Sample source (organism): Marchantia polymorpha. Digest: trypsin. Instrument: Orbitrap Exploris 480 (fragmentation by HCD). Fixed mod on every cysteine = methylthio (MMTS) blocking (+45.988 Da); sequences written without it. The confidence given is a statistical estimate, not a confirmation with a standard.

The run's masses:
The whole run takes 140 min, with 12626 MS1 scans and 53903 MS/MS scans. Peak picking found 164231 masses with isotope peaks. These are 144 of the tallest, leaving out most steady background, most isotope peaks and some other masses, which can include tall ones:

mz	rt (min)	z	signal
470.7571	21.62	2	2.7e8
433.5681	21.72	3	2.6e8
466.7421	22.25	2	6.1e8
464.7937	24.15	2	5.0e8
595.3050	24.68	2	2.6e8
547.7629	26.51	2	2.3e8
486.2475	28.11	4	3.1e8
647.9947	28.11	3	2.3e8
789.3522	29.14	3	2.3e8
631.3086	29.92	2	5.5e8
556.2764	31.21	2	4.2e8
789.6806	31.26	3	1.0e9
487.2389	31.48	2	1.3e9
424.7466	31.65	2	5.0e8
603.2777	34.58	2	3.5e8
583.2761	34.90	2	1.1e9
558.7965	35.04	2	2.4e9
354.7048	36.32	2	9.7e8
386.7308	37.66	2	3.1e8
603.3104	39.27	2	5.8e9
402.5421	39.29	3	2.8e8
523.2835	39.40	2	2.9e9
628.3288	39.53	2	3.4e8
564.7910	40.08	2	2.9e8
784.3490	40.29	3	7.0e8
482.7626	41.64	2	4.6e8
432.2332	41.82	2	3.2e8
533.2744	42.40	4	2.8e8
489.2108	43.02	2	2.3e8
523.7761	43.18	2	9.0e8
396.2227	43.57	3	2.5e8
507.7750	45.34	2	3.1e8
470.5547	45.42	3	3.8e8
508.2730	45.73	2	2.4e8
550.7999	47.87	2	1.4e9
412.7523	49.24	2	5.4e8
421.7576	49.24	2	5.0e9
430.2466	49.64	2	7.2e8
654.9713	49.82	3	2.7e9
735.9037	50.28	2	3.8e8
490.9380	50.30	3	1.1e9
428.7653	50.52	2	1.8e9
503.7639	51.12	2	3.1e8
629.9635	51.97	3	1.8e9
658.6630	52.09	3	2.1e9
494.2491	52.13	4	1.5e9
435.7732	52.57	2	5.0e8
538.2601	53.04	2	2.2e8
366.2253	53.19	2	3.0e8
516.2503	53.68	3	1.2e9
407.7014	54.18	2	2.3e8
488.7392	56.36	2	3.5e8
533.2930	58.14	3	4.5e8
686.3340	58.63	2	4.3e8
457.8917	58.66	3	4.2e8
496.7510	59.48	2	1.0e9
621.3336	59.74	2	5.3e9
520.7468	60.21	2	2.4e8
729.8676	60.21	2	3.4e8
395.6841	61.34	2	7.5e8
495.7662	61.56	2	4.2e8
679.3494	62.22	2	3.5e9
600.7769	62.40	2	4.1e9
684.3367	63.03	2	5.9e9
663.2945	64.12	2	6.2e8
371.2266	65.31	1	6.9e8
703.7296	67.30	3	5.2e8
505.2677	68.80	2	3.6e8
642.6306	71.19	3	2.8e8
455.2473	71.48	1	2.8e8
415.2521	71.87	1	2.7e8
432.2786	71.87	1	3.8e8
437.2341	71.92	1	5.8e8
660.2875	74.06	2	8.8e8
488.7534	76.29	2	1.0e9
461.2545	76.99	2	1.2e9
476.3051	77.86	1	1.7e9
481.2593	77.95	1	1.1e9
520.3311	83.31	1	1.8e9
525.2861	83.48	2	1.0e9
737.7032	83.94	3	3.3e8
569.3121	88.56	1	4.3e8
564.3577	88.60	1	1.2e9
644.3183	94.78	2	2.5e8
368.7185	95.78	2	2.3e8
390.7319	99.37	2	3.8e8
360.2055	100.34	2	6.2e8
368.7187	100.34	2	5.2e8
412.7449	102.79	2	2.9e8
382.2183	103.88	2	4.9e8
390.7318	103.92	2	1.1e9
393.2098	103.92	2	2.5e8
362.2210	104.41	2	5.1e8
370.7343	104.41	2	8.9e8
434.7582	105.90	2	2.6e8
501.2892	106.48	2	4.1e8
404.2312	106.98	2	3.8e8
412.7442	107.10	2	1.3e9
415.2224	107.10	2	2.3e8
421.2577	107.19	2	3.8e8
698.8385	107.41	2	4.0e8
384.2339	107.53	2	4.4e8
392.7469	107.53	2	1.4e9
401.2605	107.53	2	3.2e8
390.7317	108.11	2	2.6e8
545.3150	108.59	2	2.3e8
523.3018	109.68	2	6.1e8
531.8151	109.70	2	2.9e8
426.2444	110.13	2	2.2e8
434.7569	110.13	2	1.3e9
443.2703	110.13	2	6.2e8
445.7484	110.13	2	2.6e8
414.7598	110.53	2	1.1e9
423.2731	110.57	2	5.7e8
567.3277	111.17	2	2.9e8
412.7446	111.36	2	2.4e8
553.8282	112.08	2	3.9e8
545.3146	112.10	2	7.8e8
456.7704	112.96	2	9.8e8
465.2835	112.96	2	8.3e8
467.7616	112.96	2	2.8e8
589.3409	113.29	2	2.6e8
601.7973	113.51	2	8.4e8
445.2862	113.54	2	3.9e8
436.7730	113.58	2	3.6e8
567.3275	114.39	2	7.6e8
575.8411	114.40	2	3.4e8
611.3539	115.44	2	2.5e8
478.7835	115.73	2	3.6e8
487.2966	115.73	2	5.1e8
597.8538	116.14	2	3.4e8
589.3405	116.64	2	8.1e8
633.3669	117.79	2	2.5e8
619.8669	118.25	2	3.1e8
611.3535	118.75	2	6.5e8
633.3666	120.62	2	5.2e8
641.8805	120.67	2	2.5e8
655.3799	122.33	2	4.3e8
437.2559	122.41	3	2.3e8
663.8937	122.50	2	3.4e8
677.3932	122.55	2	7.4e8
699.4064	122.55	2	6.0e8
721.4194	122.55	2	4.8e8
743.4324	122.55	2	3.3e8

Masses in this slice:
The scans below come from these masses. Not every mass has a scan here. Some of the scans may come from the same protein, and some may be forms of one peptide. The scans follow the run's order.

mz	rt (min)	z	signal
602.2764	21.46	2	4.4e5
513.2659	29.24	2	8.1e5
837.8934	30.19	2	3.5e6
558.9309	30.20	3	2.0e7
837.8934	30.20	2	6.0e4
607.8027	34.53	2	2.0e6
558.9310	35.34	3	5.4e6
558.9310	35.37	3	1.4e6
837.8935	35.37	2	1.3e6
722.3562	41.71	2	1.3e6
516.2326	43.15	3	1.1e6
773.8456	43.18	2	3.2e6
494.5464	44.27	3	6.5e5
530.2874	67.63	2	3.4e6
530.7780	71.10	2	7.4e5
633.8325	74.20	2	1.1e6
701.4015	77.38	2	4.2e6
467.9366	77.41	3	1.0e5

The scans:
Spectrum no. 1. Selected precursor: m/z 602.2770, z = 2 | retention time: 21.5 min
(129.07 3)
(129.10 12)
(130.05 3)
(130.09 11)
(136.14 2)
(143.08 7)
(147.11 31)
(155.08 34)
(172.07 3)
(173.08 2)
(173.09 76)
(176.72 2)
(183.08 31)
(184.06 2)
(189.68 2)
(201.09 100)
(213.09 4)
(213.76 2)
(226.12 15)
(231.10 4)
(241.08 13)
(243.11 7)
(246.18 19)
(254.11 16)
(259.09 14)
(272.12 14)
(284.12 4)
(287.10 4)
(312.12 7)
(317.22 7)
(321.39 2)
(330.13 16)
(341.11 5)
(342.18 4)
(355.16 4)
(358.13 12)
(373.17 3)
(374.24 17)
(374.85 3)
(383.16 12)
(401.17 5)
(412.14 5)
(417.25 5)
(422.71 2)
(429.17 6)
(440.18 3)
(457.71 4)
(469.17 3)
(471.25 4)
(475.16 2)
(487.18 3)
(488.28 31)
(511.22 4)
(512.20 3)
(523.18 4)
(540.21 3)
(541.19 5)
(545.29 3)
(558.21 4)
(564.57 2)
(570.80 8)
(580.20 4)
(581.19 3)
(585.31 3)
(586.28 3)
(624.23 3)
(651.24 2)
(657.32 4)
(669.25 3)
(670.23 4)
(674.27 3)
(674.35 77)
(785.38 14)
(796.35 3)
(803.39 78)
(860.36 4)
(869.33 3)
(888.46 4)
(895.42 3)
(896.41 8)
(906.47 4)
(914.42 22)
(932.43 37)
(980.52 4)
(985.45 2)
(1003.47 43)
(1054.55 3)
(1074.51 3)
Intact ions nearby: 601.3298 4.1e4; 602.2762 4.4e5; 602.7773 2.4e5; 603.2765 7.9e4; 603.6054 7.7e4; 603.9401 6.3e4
Marked peaks:
  129.07 int GA
  129.10 y_1-H2O
  130.09 y_1-NH3
  143.08 int AA
  147.11 y_1
  172.07 int NG
  173.09 a_2
  183.08 b_2-H2O
  201.09 b_2
  231.10 int EE-CO
  241.08 int EE-H2O
  243.11 int NGA
  246.18 y_2
  254.11 b_3-H2O
  259.09 int EE
  272.12 b_3
  287.10 int DNG
  312.12 int AEE-H2O
  317.22 y_3
  330.13 int AEE
  342.18 int NGAV
  358.13 int ADNG
  373.17 a_4
  374.24 y_4
  383.16 b_4-H2O
  401.17 b_4
  457.71 y_9-H2O++
  471.25 y_5-NH3
  488.28 y_5
  512.20 b_5-H2O
  586.28 y_6-NH3
  657.32 y_7-NH3
  674.35 y_7
  785.38 y_8-H2O
  803.39 y_8
  869.33 b_9-H2O
  914.42 y_9-H2O
  932.43 y_9
  1003.47 y_10
  1074.51 y_11
Peptide matches: {"EAAEEADNGAVK": "high, 99%"}

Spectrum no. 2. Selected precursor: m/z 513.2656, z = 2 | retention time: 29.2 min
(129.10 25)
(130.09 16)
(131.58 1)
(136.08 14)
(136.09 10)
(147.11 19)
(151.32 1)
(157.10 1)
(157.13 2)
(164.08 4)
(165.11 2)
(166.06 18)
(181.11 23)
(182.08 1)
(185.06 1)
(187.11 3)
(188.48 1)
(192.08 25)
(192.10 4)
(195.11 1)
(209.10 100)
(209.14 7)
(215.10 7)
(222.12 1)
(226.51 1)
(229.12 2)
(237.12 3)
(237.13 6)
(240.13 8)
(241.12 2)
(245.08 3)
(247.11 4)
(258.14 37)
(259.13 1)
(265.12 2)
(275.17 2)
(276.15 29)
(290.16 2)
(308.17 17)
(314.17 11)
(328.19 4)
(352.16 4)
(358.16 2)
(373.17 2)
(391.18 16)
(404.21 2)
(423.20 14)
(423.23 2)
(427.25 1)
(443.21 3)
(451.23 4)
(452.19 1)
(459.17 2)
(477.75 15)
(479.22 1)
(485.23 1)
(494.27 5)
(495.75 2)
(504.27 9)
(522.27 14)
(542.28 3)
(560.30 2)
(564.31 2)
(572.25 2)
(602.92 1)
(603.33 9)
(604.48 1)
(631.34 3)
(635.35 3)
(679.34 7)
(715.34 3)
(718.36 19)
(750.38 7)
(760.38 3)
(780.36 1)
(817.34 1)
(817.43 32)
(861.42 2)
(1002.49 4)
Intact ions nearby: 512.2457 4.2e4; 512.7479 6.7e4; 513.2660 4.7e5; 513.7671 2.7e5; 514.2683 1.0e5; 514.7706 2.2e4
Marked peaks:
  129.10 y_1-H2O
  130.09 y_1-NH3
  147.11 y_1
  181.11 a_2
  187.11 int VD-CO
  209.10 b_2
  209.14 int HV-CO
  215.10 int VD
  229.12 int ID
  237.13 int HV
  245.08 int DE
  258.14 y_2-H2O
  259.13 y_2-NH3
  276.15 y_2
  290.16 b_3-H2O
  308.17 b_3
  314.17 int VDV
  328.19 int DVI
  352.16 int HVD
  358.16 int IDE
  373.17 y_3-H2O
  391.18 y_3
  423.20 b_4
  427.25 int VDVI
  443.21 int DVID
  451.23 int HVDV
  477.75 y_8++
  494.27 a_5
  504.27 y_4
  522.27 b_5
  603.33 y_5
  635.35 b_6
  718.36 y_6
  750.38 b_7
  817.43 y_7
Peptide matches: {"AHVDVIDEK": "high, 99%"}

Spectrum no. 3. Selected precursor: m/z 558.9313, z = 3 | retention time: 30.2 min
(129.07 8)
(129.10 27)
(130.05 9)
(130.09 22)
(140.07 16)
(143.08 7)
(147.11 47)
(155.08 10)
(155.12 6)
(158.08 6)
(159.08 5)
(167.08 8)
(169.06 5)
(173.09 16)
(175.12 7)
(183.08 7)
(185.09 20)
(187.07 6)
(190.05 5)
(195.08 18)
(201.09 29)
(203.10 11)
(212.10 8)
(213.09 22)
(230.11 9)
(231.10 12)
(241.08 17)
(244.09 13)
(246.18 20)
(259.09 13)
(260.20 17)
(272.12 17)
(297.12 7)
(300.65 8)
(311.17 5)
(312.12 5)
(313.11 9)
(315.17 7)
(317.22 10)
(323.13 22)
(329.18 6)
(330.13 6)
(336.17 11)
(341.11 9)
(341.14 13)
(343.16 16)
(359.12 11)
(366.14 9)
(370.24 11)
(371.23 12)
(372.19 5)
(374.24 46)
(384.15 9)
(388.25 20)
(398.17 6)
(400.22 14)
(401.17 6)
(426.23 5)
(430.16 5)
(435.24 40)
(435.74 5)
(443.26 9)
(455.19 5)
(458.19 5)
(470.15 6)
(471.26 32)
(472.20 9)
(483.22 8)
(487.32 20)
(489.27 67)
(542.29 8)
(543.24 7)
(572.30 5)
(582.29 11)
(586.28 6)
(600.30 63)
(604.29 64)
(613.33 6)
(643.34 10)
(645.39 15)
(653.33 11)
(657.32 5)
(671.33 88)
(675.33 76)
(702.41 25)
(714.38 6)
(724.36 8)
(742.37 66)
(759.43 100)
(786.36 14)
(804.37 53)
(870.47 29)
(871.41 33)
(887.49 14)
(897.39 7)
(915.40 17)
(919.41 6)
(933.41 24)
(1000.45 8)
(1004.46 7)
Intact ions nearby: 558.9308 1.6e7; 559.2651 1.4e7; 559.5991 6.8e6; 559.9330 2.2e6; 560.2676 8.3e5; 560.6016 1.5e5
Against scan 1, the neutral mass is about 471.23 Da heavier. The peaks in common include scan 1's y_1, y_2, y_3 and y_4.
Marked peaks:
  129.07 int GA
  129.10 y_1-H2O
  130.09 y_1-NH3
  143.08 int AA
  147.11 y_1
  159.08 int AD-CO
  173.09 int AE-CO
  183.08 int AE-H2O
  187.07 int AD
  201.09 int AE
  231.10 int EE-CO
  241.08 int EE-H2O
  244.09 int N(deam)GA
  246.18 y_2
  259.09 int EE
  272.12 int AEA
  300.65 b_6++
  311.17 b_3-H2O
  312.12 int AEE-H2O
  317.22 y_3
  329.18 b_3
  330.13 int AEE
  336.17 b_7++
  343.16 int AEAA
  359.12 int ADN(deam)G
  374.24 y_4
  400.22 b_4
  401.17 int EAAE
  443.26 a_5
  471.26 b_5
  489.27 y_5
  572.30 a_6
  582.29 b_6-H2O
  586.28 y_6-H2O
  600.30 b_6
  604.29 y_6
  643.34 a_7
  653.33 b_7-H2O
  657.32 y_7-H2O
  671.33 b_7
  675.33 y_7
  714.38 a_8
  724.36 b_8-H2O
  742.37 b_8
  786.36 y_8-H2O
  804.37 y_8
  871.41 b_9
  915.40 y_9-H2O
  933.41 y_9
  1000.45 b_10
  1004.46 y_10
Peptide matches: {"KAEAAEAAEEADN(deam)GAVK": "high, 99%"}

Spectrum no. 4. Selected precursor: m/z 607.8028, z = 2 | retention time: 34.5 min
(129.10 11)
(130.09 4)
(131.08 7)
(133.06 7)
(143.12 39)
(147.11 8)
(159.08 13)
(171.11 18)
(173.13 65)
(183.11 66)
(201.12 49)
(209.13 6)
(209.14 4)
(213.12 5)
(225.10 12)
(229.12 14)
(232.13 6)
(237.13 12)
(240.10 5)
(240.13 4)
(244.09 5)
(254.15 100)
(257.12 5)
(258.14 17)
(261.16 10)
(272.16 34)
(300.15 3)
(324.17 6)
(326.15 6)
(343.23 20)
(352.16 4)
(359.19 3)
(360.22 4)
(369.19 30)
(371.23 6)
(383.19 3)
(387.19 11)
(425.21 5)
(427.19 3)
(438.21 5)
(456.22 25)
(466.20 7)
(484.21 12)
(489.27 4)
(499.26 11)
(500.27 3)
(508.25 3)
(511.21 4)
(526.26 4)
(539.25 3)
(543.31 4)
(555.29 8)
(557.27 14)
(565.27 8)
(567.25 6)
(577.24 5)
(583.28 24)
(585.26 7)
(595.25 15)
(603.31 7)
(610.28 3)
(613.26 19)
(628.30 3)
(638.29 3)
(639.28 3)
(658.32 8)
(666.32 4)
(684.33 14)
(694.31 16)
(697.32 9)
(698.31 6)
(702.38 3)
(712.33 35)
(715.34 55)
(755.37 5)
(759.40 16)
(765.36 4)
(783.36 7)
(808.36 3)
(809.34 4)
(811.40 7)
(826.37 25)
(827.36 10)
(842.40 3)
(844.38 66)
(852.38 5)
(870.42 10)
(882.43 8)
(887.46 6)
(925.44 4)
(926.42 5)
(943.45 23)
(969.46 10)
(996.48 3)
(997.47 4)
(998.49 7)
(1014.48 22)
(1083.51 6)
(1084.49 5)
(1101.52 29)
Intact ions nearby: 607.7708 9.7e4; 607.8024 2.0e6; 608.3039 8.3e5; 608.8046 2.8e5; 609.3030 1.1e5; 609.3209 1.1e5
Marked peaks:
  131.08 int SA-CO
  133.06 y_1
  143.12 int AV-CO
  159.08 int SA
  171.11 int AV
  173.13 a_2
  183.11 b_2-H2O
  201.12 b_2
  209.14 int HV-CO
  225.10 int SH
  229.12 int VE
  232.13 y_2
  237.13 int HV
  240.13 int SAV-H2O
  254.15 b_3-H2O
  258.14 int SAV
  272.16 b_3
  300.15 int AVE
  324.17 int SHV
  326.15 int TSH
  343.23 a_4
  352.16 y_3-NH3
  369.19 y_3
  371.23 b_4
  387.19 int SAVE
  425.21 int TSHV
  427.19 int TTSH
  438.21 y_4-H2O
  456.22 y_4
  500.27 b_5
  539.25 y_5-H2O
  557.27 y_5
  658.32 y_6
  697.32 y_7-H2O
  698.31 y_7-NH3
  715.34 y_7
  826.37 y_8-H2O
  827.36 y_8-NH3
  844.38 y_8
  925.44 y_9-H2O
  926.42 y_9-NH3
  943.45 y_9
  996.48 y_10-H2O
  997.47 y_10-H2O isotope
  1014.48 y_10
  1083.51 y_11-H2O
  1084.49 y_11-NH3
  1101.52 y_11
Peptide matches: {"ISAVEGTTSHVN": "high, 99%"}

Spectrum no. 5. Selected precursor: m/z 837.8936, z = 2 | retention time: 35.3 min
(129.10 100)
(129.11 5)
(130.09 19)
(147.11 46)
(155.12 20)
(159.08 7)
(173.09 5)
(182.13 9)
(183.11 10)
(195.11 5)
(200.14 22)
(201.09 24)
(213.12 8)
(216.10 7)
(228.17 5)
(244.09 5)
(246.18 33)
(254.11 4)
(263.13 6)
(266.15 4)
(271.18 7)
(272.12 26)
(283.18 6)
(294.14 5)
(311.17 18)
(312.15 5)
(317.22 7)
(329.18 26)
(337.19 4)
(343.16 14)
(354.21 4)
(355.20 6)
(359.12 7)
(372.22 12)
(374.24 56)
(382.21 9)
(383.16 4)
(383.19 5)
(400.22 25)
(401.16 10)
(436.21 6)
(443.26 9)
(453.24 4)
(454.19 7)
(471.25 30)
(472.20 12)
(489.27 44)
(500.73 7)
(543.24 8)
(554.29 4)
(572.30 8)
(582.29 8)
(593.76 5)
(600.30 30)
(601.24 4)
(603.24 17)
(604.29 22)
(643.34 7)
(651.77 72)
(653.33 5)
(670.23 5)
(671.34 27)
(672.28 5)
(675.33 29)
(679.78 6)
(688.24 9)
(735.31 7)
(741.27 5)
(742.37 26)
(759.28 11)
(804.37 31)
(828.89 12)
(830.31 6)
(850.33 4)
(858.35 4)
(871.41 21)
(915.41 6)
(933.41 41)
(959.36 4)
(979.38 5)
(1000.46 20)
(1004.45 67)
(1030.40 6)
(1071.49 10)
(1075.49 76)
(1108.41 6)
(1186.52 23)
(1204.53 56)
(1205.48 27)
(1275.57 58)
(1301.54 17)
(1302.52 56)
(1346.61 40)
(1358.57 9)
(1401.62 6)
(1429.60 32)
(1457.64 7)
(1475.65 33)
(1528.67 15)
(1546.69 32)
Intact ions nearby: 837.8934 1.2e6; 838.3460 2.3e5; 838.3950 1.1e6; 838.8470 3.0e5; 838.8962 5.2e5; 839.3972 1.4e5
The same neutral mass as scan 3, at another charge, but 5 min later. Recurring here: that scan's y_3, y_4, y_5, y_6, y_7, y_8, y_9 and y_10.
Marked peaks:
  129.10 y_1-H2O
  130.09 y_1-NH3
  147.11 y_1
  173.09 int AE-CO
  182.13 b_2-H2O
  183.11 b_2-NH3
  200.14 b_2
  201.09 int AE
  228.17 y_2-H2O
  244.09 int N(deam)GA
  246.18 y_2
  254.11 int AEA-H2O
  272.12 int AEA
  311.17 b_3-H2O
  312.15 b_3-NH3
  317.22 y_3
  329.18 b_3
  343.16 int AEAA
  359.12 int ADN(deam)G
  372.22 a_4
  374.24 y_4
  382.21 b_4-H2O
  383.19 b_4-NH3
  400.22 b_4
  401.16 int EAAE
  436.21 b_9++
  443.26 a_5
  453.24 b_5-H2O
  471.25 b_5
  489.27 y_5
  500.73 b_10++
  572.30 a_6
  582.29 b_6-H2O
  593.76 b_12++
  600.30 b_6
  604.29 y_6
  643.34 a_7
  653.33 b_7-H2O
  671.34 b_7
  675.33 y_7
  679.78 b_14++
  742.37 b_8
  804.37 y_8
  828.89 p-H2O++
  871.41 b_9
  915.41 y_9-H2O
  933.41 y_9
  1000.46 b_10
  1004.45 y_10
  1071.49 b_11
  1075.49 y_11
  1186.52 b_12
  1204.53 y_12
  1275.57 y_13
  1301.54 b_13
  1346.61 y_14
  1358.57 b_14
  1401.62 a_15
  1429.60 b_15
  1457.64 y_15-H2O
  1475.65 y_15
  1528.67 b_16
  1546.69 y_16
Peptide matches: {"KAEAAEAAEEADN(deam)GAVK": "high, 99%"}

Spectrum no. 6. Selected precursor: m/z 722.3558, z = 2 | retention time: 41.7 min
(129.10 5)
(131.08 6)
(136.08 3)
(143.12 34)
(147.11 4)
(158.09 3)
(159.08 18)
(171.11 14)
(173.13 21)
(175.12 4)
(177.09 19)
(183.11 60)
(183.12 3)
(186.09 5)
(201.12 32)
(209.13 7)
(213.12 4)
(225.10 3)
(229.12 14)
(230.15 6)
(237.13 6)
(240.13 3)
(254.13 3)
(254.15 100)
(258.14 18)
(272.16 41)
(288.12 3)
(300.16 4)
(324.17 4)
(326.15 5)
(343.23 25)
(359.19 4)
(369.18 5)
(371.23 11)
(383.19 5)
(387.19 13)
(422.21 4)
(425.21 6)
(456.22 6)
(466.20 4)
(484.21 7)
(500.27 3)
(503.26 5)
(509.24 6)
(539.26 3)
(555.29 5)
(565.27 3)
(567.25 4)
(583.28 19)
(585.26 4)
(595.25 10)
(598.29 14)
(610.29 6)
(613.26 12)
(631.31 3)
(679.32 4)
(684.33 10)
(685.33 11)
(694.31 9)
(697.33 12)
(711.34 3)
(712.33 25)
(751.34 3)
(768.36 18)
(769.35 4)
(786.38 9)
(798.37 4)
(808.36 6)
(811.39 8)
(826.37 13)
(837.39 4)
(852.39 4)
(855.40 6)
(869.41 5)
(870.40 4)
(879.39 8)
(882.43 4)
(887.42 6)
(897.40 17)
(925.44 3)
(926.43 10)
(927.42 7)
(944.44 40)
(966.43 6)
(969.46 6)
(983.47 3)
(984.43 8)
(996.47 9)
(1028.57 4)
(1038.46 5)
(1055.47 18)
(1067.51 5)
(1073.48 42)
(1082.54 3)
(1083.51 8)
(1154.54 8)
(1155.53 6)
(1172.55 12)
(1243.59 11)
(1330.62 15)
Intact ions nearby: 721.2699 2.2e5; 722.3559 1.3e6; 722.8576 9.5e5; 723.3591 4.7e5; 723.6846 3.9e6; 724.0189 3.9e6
Compared with scan 4, the neutral mass is about 229.11 Da heavier. The peaks in common include scan 4's b_2, b_3, b_4 and b_5. Moved by the same mass: that scan's y_3 to 598.29 (y_6 here), y_4 to 685.33 (y_7 here), y_5 to 786.38 (y_8 here), y_6 to 887.42 (y_9 here), y_7 to 944.44 (y_10 here).
Marked peaks:
  143.12 int AV-CO
  158.09 int NA-CO
  159.08 y_2-H2O
  171.11 int AV
  173.13 a_2
  177.09 y_2
  183.11 b_2-H2O
  186.09 int NA
  201.12 b_2
  225.10 int SH
  229.12 int VE
  237.13 int HV
  240.13 int SAV-H2O
  254.15 b_3-H2O
  258.14 int SAV
  272.16 b_3
  288.12 int EGT
  300.16 int AVE
  324.17 int SHV
  326.15 int TSH
  343.23 a_4
  371.23 b_4
  387.19 int SAVE
  422.21 int HVNA
  425.21 int TSHV
  500.27 b_5
  598.29 y_6
  685.33 y_7
  768.36 y_8-H2O
  786.38 y_8
  869.41 y_9-H2O
  870.40 y_9-NH3
  887.42 y_9
  926.43 y_10-H2O
  927.42 y_10-NH3
  944.44 y_10
  983.47 b_10
  1055.47 y_11-H2O
  1073.48 y_11
  1082.54 b_11
  1154.54 y_12-H2O
  1155.53 y_12-NH3
  1172.55 y_12
  1243.59 y_13
  1330.62 y_14
Peptide matches: {"ISAVEGTTSHVNASA": "high, 99%"}

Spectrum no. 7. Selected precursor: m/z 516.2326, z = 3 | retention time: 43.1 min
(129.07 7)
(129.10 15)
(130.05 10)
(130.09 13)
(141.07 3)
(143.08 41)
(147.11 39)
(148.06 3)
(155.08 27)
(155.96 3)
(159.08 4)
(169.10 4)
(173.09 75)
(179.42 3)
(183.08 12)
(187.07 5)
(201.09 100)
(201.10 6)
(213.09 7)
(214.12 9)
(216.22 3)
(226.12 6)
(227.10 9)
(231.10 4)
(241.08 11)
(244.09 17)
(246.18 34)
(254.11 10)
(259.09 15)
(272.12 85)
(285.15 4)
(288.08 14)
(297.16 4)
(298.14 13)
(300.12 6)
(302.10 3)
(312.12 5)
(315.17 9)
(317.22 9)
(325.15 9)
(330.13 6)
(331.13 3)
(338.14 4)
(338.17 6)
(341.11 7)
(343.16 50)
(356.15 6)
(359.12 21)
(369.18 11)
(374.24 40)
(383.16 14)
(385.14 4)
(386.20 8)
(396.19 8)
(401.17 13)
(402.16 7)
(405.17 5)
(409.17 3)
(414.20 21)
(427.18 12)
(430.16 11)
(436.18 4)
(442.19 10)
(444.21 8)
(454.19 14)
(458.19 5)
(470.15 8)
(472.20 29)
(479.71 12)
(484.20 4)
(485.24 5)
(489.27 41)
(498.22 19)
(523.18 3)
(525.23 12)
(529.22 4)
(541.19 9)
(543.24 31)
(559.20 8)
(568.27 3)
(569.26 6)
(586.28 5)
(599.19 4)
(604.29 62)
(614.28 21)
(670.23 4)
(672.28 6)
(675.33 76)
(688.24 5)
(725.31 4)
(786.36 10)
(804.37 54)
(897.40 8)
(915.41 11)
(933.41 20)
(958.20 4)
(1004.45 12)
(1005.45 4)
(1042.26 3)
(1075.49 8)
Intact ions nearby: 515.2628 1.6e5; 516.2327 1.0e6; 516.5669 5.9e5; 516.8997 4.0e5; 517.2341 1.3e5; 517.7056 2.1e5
Relative to scan 3, the neutral mass is about 128.10 Da lighter. Shared peaks include that scan's y_3, y_4, y_5, y_6, y_7, y_8, y_9 and y_10. Shifted by that mass: scan 3's b_3 to 201.09 (b_2 here), b_4 to 272.12 (b_3 here), b_5 to 343.16 (b_4 here), b_6 to 472.20 (b_5 here), b_7 to 543.24 (b_6 here).
Marked peaks:
  129.07 int GA
  129.10 y_1-H2O
  130.09 y_1-NH3
  143.08 int AA
  147.11 y_1
  159.08 int AD-CO
  173.09 a_2
  183.08 b_2-H2O
  187.07 int AD
  201.09 b_2
  231.10 int EE-CO
  241.08 int EE-H2O
  244.09 int N(deam)GA
  246.18 y_2
  254.11 b_3-H2O
  259.09 int EE
  272.12 b_3
  288.08 int DN(deam)G
  302.10 int ADN(deam)
  312.12 int AEE-H2O
  315.17 a_4
  317.22 y_3
  325.15 b_4-H2O
  330.13 int AEE
  338.17 y_7++
  343.16 b_4
  359.12 int ADN(deam)G
  374.24 y_4
  401.17 int EAAE
  444.21 a_5
  454.19 b_5-H2O
  472.20 b_5
  489.27 y_5
  525.23 b_6-H2O
  543.24 b_6
  586.28 y_6-H2O
  604.29 y_6
  614.28 b_7
  675.33 y_7
  725.31 b_8-H2O
  786.36 y_8-H2O
  804.37 y_8
  915.41 y_9-H2O
  933.41 y_9
  1004.45 y_10
  1075.49 y_11
Peptide matches: {"AEAAEAAEEADN(deam)GAVK": "high, 99%"}

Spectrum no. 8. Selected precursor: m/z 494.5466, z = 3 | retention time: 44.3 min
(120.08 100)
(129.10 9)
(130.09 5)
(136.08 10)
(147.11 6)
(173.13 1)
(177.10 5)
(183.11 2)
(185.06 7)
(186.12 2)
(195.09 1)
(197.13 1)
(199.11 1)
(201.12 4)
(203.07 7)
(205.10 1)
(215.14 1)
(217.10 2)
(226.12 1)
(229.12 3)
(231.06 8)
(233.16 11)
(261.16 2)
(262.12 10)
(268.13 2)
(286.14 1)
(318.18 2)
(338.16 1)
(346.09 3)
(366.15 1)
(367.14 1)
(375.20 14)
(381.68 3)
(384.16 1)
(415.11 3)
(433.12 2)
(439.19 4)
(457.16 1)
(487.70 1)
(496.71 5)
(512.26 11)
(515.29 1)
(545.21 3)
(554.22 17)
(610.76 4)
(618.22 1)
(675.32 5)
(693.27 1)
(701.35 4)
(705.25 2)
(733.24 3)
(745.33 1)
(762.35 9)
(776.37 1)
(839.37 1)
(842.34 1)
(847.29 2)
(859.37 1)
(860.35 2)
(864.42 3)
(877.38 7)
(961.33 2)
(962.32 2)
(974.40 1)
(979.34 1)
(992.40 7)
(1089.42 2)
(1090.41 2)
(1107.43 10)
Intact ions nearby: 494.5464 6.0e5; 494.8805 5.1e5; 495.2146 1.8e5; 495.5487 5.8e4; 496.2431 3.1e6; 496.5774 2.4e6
Marked peaks:
  120.08 imm(F)
  129.10 y_1-H2O
  130.09 y_1-NH3
  136.08 imm(Y)
  147.11 y_1
  177.10 int GF-CO
  185.06 int DS-H2O
  195.09 int HG
  201.12 int ID-CO
  203.07 int DS
  205.10 int GF
  229.12 int ID
  231.06 int DD
  261.16 y_2
  262.12 b_3
  318.18 y_3
  338.16 y_6++
  346.09 int DDD
  366.15 int HGGN
  375.20 b_4
  381.68 y_7++
  433.12 int DDDS
  439.19 y_8++
  487.70 y_9-H2O++
  496.71 y_9++
  512.26 y_5
  545.21 b_10-H2O++
  554.22 b_10++
  610.76 y_11++
  675.32 y_6
  745.33 y_7-NH3
  762.35 y_7
  859.37 y_8-H2O
  860.35 y_8-NH3
  877.38 y_8
  974.40 y_9-H2O
  992.40 y_9
  1089.42 b_10-H2O
  1090.41 y_10-NH3
  1107.43 b_10
Peptide matches: {"GGFIDDDSYHGGNK": "high, 99%"}

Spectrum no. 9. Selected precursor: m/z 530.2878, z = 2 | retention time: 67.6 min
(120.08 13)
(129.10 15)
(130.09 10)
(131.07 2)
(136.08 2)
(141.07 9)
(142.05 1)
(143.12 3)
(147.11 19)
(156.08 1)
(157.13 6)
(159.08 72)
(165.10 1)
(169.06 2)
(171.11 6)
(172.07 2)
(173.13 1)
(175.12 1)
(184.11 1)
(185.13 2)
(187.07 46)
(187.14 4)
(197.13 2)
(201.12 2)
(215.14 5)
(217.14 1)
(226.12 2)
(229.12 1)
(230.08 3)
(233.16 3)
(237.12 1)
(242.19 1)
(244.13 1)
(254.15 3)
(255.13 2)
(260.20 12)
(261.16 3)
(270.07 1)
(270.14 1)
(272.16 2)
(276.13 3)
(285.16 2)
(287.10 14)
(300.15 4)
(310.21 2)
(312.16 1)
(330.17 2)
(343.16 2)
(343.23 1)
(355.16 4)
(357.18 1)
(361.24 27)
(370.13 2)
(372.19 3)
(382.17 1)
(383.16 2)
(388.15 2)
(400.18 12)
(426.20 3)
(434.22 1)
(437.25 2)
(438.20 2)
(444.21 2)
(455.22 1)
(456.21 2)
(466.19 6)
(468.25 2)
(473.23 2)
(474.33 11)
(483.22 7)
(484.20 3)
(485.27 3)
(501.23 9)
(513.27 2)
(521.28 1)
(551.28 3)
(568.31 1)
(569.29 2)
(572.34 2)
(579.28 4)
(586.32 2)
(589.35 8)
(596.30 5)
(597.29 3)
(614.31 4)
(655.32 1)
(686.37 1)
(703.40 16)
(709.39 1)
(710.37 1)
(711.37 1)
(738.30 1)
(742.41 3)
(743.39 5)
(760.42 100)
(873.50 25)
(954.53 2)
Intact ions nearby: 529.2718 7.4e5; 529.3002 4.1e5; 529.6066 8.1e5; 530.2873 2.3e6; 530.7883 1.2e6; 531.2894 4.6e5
Marked peaks:
  129.10 y_1-H2O
  130.09 y_1-NH3
  143.12 int LG-CO
  147.11 y_1
  157.13 int AL-CO
  159.08 a_2
  169.06 b_2-H2O
  171.11 int LG
  172.07 int GN
  185.13 int AL
  187.07 b_2
  187.14 int IT-CO
  197.13 int IT-H2O
  201.12 int DI-CO
  215.14 int IT
  229.12 int DI
  230.08 int ND
  242.19 y_2-H2O
  260.20 y_2
  272.16 a_3
  285.16 int LGN
  287.10 int GND
  300.15 b_3
  312.16 int DIT-H2O
  330.17 int DIT
  343.16 int NDI
  343.23 y_3-H2O
  357.18 b_4
  361.24 y_3
  400.18 int LGND
  437.25 y_8++
  444.21 int NDIT
  474.33 y_4
  521.28 p-H2O++
  589.35 y_5
  686.37 y_6-NH3
  703.40 y_6
  742.41 y_7-H2O
  743.39 y_7-NH3
  760.42 y_7
  873.50 y_8
Peptide matches: {"DALGNDITLK": "high, 99%"}

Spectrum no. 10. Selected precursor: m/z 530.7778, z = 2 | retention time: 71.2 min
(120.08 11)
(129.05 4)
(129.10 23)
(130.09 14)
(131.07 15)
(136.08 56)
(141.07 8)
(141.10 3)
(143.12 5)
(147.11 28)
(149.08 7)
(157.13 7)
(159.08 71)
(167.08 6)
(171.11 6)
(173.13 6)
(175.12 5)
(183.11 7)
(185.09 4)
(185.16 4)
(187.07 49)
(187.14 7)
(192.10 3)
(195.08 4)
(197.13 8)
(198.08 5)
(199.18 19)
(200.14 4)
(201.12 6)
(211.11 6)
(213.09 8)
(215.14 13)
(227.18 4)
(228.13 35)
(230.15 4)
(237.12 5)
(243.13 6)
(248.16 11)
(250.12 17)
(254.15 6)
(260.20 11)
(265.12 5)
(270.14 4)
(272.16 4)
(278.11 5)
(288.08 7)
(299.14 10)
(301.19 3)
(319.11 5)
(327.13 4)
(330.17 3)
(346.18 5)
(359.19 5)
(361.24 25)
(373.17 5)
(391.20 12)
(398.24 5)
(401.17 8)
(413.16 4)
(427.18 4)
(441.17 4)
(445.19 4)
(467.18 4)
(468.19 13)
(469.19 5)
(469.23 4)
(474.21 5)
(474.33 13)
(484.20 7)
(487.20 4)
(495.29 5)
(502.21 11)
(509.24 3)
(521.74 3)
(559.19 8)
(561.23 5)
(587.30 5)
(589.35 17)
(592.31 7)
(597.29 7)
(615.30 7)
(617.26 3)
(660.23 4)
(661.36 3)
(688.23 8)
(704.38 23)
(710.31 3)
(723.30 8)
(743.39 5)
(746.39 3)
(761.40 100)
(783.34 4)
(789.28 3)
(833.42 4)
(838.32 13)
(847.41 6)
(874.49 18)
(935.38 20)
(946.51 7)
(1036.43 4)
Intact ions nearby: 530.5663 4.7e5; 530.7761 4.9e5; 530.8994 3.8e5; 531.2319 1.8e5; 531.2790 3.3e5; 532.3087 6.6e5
Against scan 9, the neutral mass is about 0.98 Da heavier. Shared peaks include that scan's b_2, y_1, y_2, y_3, y_4 and y_5. Shifted by that mass: scan 9's y_6 to 704.38, y_7 to 761.40, y_8 to 874.49.
Marked peaks:
  129.10 y_1-H2O
  130.09 y_1-NH3
  147.11 y_1
  159.08 a_2
  187.07 b_2
  260.20 y_2
  272.16 a_3
  288.08 int GN(deam)D
  330.17 int DIT
  361.24 y_3
  401.17 int LGN(deam)D
  445.19 int N(deam)DIT
  474.33 y_4
  589.35 y_5
  704.38 y_6
  743.39 y_7-H2O
  761.40 y_7
  874.49 y_8
Peptide matches: {"DALGN(deam)DITLK": "high, 99%"}

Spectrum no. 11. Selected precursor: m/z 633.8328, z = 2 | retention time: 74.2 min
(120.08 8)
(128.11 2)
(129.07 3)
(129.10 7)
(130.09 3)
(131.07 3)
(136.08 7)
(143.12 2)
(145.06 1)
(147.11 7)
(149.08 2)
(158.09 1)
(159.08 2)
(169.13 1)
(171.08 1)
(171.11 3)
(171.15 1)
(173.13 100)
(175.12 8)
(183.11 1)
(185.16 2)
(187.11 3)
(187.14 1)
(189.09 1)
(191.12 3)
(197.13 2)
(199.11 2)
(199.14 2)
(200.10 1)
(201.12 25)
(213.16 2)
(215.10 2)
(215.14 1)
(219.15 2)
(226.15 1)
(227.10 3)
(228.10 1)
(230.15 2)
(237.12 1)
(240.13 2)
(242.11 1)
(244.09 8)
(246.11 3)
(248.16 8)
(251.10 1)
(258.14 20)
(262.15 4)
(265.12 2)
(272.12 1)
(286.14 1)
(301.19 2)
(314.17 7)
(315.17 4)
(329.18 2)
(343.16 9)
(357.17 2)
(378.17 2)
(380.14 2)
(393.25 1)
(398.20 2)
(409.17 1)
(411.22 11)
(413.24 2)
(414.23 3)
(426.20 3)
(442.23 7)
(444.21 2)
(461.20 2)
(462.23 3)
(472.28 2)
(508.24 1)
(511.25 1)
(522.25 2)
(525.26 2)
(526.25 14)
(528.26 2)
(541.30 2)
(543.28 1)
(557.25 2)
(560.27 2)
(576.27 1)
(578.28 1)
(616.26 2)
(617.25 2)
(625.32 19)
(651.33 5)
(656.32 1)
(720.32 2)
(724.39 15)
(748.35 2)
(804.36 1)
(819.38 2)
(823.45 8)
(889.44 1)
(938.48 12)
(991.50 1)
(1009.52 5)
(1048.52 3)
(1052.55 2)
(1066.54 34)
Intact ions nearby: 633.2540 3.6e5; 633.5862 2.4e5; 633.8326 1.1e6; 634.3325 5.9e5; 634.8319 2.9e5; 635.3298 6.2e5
Marked peaks:
  129.07 int GA
  129.10 y_1-H2O
  130.09 y_1-NH3
  136.08 imm(Y)
  143.12 int LG-CO
  147.11 y_1
  171.11 int LG
  171.15 int VV-CO
  173.13 a_2
  183.11 b_2-H2O
  187.11 int DV-CO
  199.14 int VV
  201.12 b_2
  215.10 int DV
  230.15 a_3
  237.12 int YT-CO
  240.13 b_3-H2O
  244.09 int GAD
  248.16 y_2
  258.14 b_3
  265.12 int YT
  286.14 int ADV
  301.19 a_4
  314.17 int DVV
  329.18 b_4
  343.16 int GADV
  357.17 int LGAD
  378.17 int VDY
  380.14 int DYT
  411.22 y_3
  413.24 int DVVV
  426.20 b_5-H2O
  444.21 b_5
  508.24 y_4-H2O
  525.26 b_6-H2O
  526.25 y_4
  543.28 b_6
  625.32 y_5
  724.39 y_6
  823.45 y_7
  938.48 y_8
  991.50 y_9-H2O
  1009.52 y_9
  1048.52 y_10-H2O
  1066.54 y_10
Peptide matches: {"SLGADVVVDYTK": "high, 99%"}

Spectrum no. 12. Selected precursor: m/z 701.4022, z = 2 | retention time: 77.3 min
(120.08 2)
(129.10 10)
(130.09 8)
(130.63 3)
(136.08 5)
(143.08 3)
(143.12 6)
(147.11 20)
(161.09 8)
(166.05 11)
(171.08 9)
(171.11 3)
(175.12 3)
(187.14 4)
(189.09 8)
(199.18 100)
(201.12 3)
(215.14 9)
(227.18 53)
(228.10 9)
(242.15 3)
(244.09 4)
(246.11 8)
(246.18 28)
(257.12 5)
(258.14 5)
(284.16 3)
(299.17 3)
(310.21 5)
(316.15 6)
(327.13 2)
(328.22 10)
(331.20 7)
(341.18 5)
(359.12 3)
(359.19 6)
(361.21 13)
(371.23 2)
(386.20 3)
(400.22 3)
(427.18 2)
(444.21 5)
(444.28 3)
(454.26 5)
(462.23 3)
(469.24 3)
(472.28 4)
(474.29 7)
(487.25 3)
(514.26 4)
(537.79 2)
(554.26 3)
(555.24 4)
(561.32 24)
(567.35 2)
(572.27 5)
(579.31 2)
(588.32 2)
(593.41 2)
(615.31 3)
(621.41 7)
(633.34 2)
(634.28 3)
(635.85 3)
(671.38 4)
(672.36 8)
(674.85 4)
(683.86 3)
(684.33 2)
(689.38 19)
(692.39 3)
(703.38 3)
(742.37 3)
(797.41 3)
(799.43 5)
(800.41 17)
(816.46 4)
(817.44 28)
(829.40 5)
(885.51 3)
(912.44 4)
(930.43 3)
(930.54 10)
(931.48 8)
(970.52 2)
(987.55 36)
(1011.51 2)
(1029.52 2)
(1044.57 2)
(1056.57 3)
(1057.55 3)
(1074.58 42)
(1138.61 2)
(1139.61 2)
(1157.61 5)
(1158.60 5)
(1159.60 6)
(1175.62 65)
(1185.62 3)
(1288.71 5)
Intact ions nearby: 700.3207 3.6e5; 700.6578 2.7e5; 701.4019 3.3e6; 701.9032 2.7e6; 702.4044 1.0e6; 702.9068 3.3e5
Marked peaks:
  129.10 y_1-H2O
  130.09 y_1-NH3
  143.12 int GL-CO
  147.11 y_1
  161.09 int TS-CO
  171.08 int TS-H2O
  171.11 int GL
  187.14 int LT-CO
  189.09 int TS
  199.18 a_2
  201.12 int SL
  215.14 int LT
  227.18 b_2
  228.10 int TSG-H2O
  242.15 int LQ
  246.11 int TSG
  246.18 y_2
  257.12 int QQ
  258.14 int SGL
  299.17 int GLQ
  310.21 b_3-H2O
  316.15 int SLD
  328.22 b_3
  359.19 int LTSG
  361.21 y_3
  386.20 int SGLQ
  400.22 y_7-H2O++
  444.21 int QSLD
  444.28 a_5
  454.26 b_5-H2O
  472.28 b_5
  474.29 y_4
  537.79 y_10++
  561.32 y_5
  567.35 b_6-H2O
  579.31 y_11-H2O++
  588.32 y_11++
  635.85 y_12-H2O++
  671.38 y_6-H2O
  672.36 y_6-NH3
  689.38 y_6
  692.39 p-H2O++
  799.43 y_7-H2O
  800.41 y_7-NH3
  817.44 y_7
  970.52 y_9-NH3
  987.55 y_9
  1056.57 y_10-H2O
  1057.55 y_10-NH3
  1074.58 y_10
  1138.61 b_11-H2O
  1139.61 b_11-H2O isotope
  1157.61 y_11-H2O
  1158.60 y_11-NH3
  1159.60 y_11-NH3 isotope
  1175.62 y_11
  1288.71 y_12
Peptide matches: {"LLTSGLQQSLDVK": "high, 99%"}

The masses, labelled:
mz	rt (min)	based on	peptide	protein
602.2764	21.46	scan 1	EAAEEADNGAVK	Nop domain-containing protein (A0A176WKQ4)
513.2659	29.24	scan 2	AHVDVIDEK	plastoquinol--plastocyanin reductase (A0A176WH77)
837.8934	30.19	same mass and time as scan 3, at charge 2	KAEAAEAAEEADN(deam)GAVK	Nop domain-containing protein (A0A176WKQ4)
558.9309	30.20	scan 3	KAEAAEAAEEADN(deam)GAVK	Nop domain-containing protein (A0A176WKQ4)
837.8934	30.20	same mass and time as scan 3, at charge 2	KAEAAEAAEEADN(deam)GAVK	Nop domain-containing protein (A0A176WKQ4)
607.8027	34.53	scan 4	ISAVEGTTSHVN	acetyl-CoA carboxytransferase (A0A176W7B8)
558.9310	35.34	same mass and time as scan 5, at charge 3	KAEAAEAAEEADN(deam)GAVK	Nop domain-containing protein (A0A176WKQ4)
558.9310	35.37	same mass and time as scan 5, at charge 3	KAEAAEAAEEADN(deam)GAVK	Nop domain-containing protein (A0A176WKQ4)
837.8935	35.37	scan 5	KAEAAEAAEEADN(deam)GAVK	Nop domain-containing protein (A0A176WKQ4)
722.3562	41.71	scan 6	ISAVEGTTSHVNASA	acetyl-CoA carboxytransferase (A0A176W7B8)
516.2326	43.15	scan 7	AEAAEAAEEADN(deam)GAVK	Nop domain-containing protein (A0A176WKQ4)
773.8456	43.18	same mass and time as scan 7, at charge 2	AEAAEAAEEADN(deam)GAVK	Nop domain-containing protein (A0A176WKQ4)
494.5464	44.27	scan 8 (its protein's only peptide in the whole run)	GGFIDDDSYHGGNK	Branchpoint-bridging protein (A0A176VJT5) (rests on one peptide)
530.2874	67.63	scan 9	DALGNDITLK	plastoquinol--plastocyanin reductase (A0A176WH77)
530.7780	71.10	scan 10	DALGN(deam)DITLK	plastoquinol--plastocyanin reductase (A0A176WH77)
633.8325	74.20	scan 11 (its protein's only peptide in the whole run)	SLGADVVVDYTK	Enoyl reductase (ER) domain-containing protein (A0A176VX20) (rests on one peptide)
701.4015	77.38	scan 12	LLTSGLQQSLDVK	acetyl-CoA carboxytransferase (A0A176W7B8)
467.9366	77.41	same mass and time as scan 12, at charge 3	LLTSGLQQSLDVK	acetyl-CoA carboxytransferase (A0A176W7B8)

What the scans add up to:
- Scans 1, 3, 5 and 7: 3 peptides of Nop domain-containing protein (AXG93_3105s1200, A0A176WKQ4). These scans cover residues 606-622 of its 634 residues.
- Scans 2, 9 and 10: 2 peptides of plastoquinol--plastocyanin reductase (AXG93_3384s1660, A0A176WH77). These scans cover residues 107-116 and 200-208 of its 254 residues.
- Scans 4, 6 and 12: 3 peptides of acetyl-CoA carboxytransferase (AXG93_223s1210, A0A176W7B8). These scans cover residues 555-582 of its 587 residues.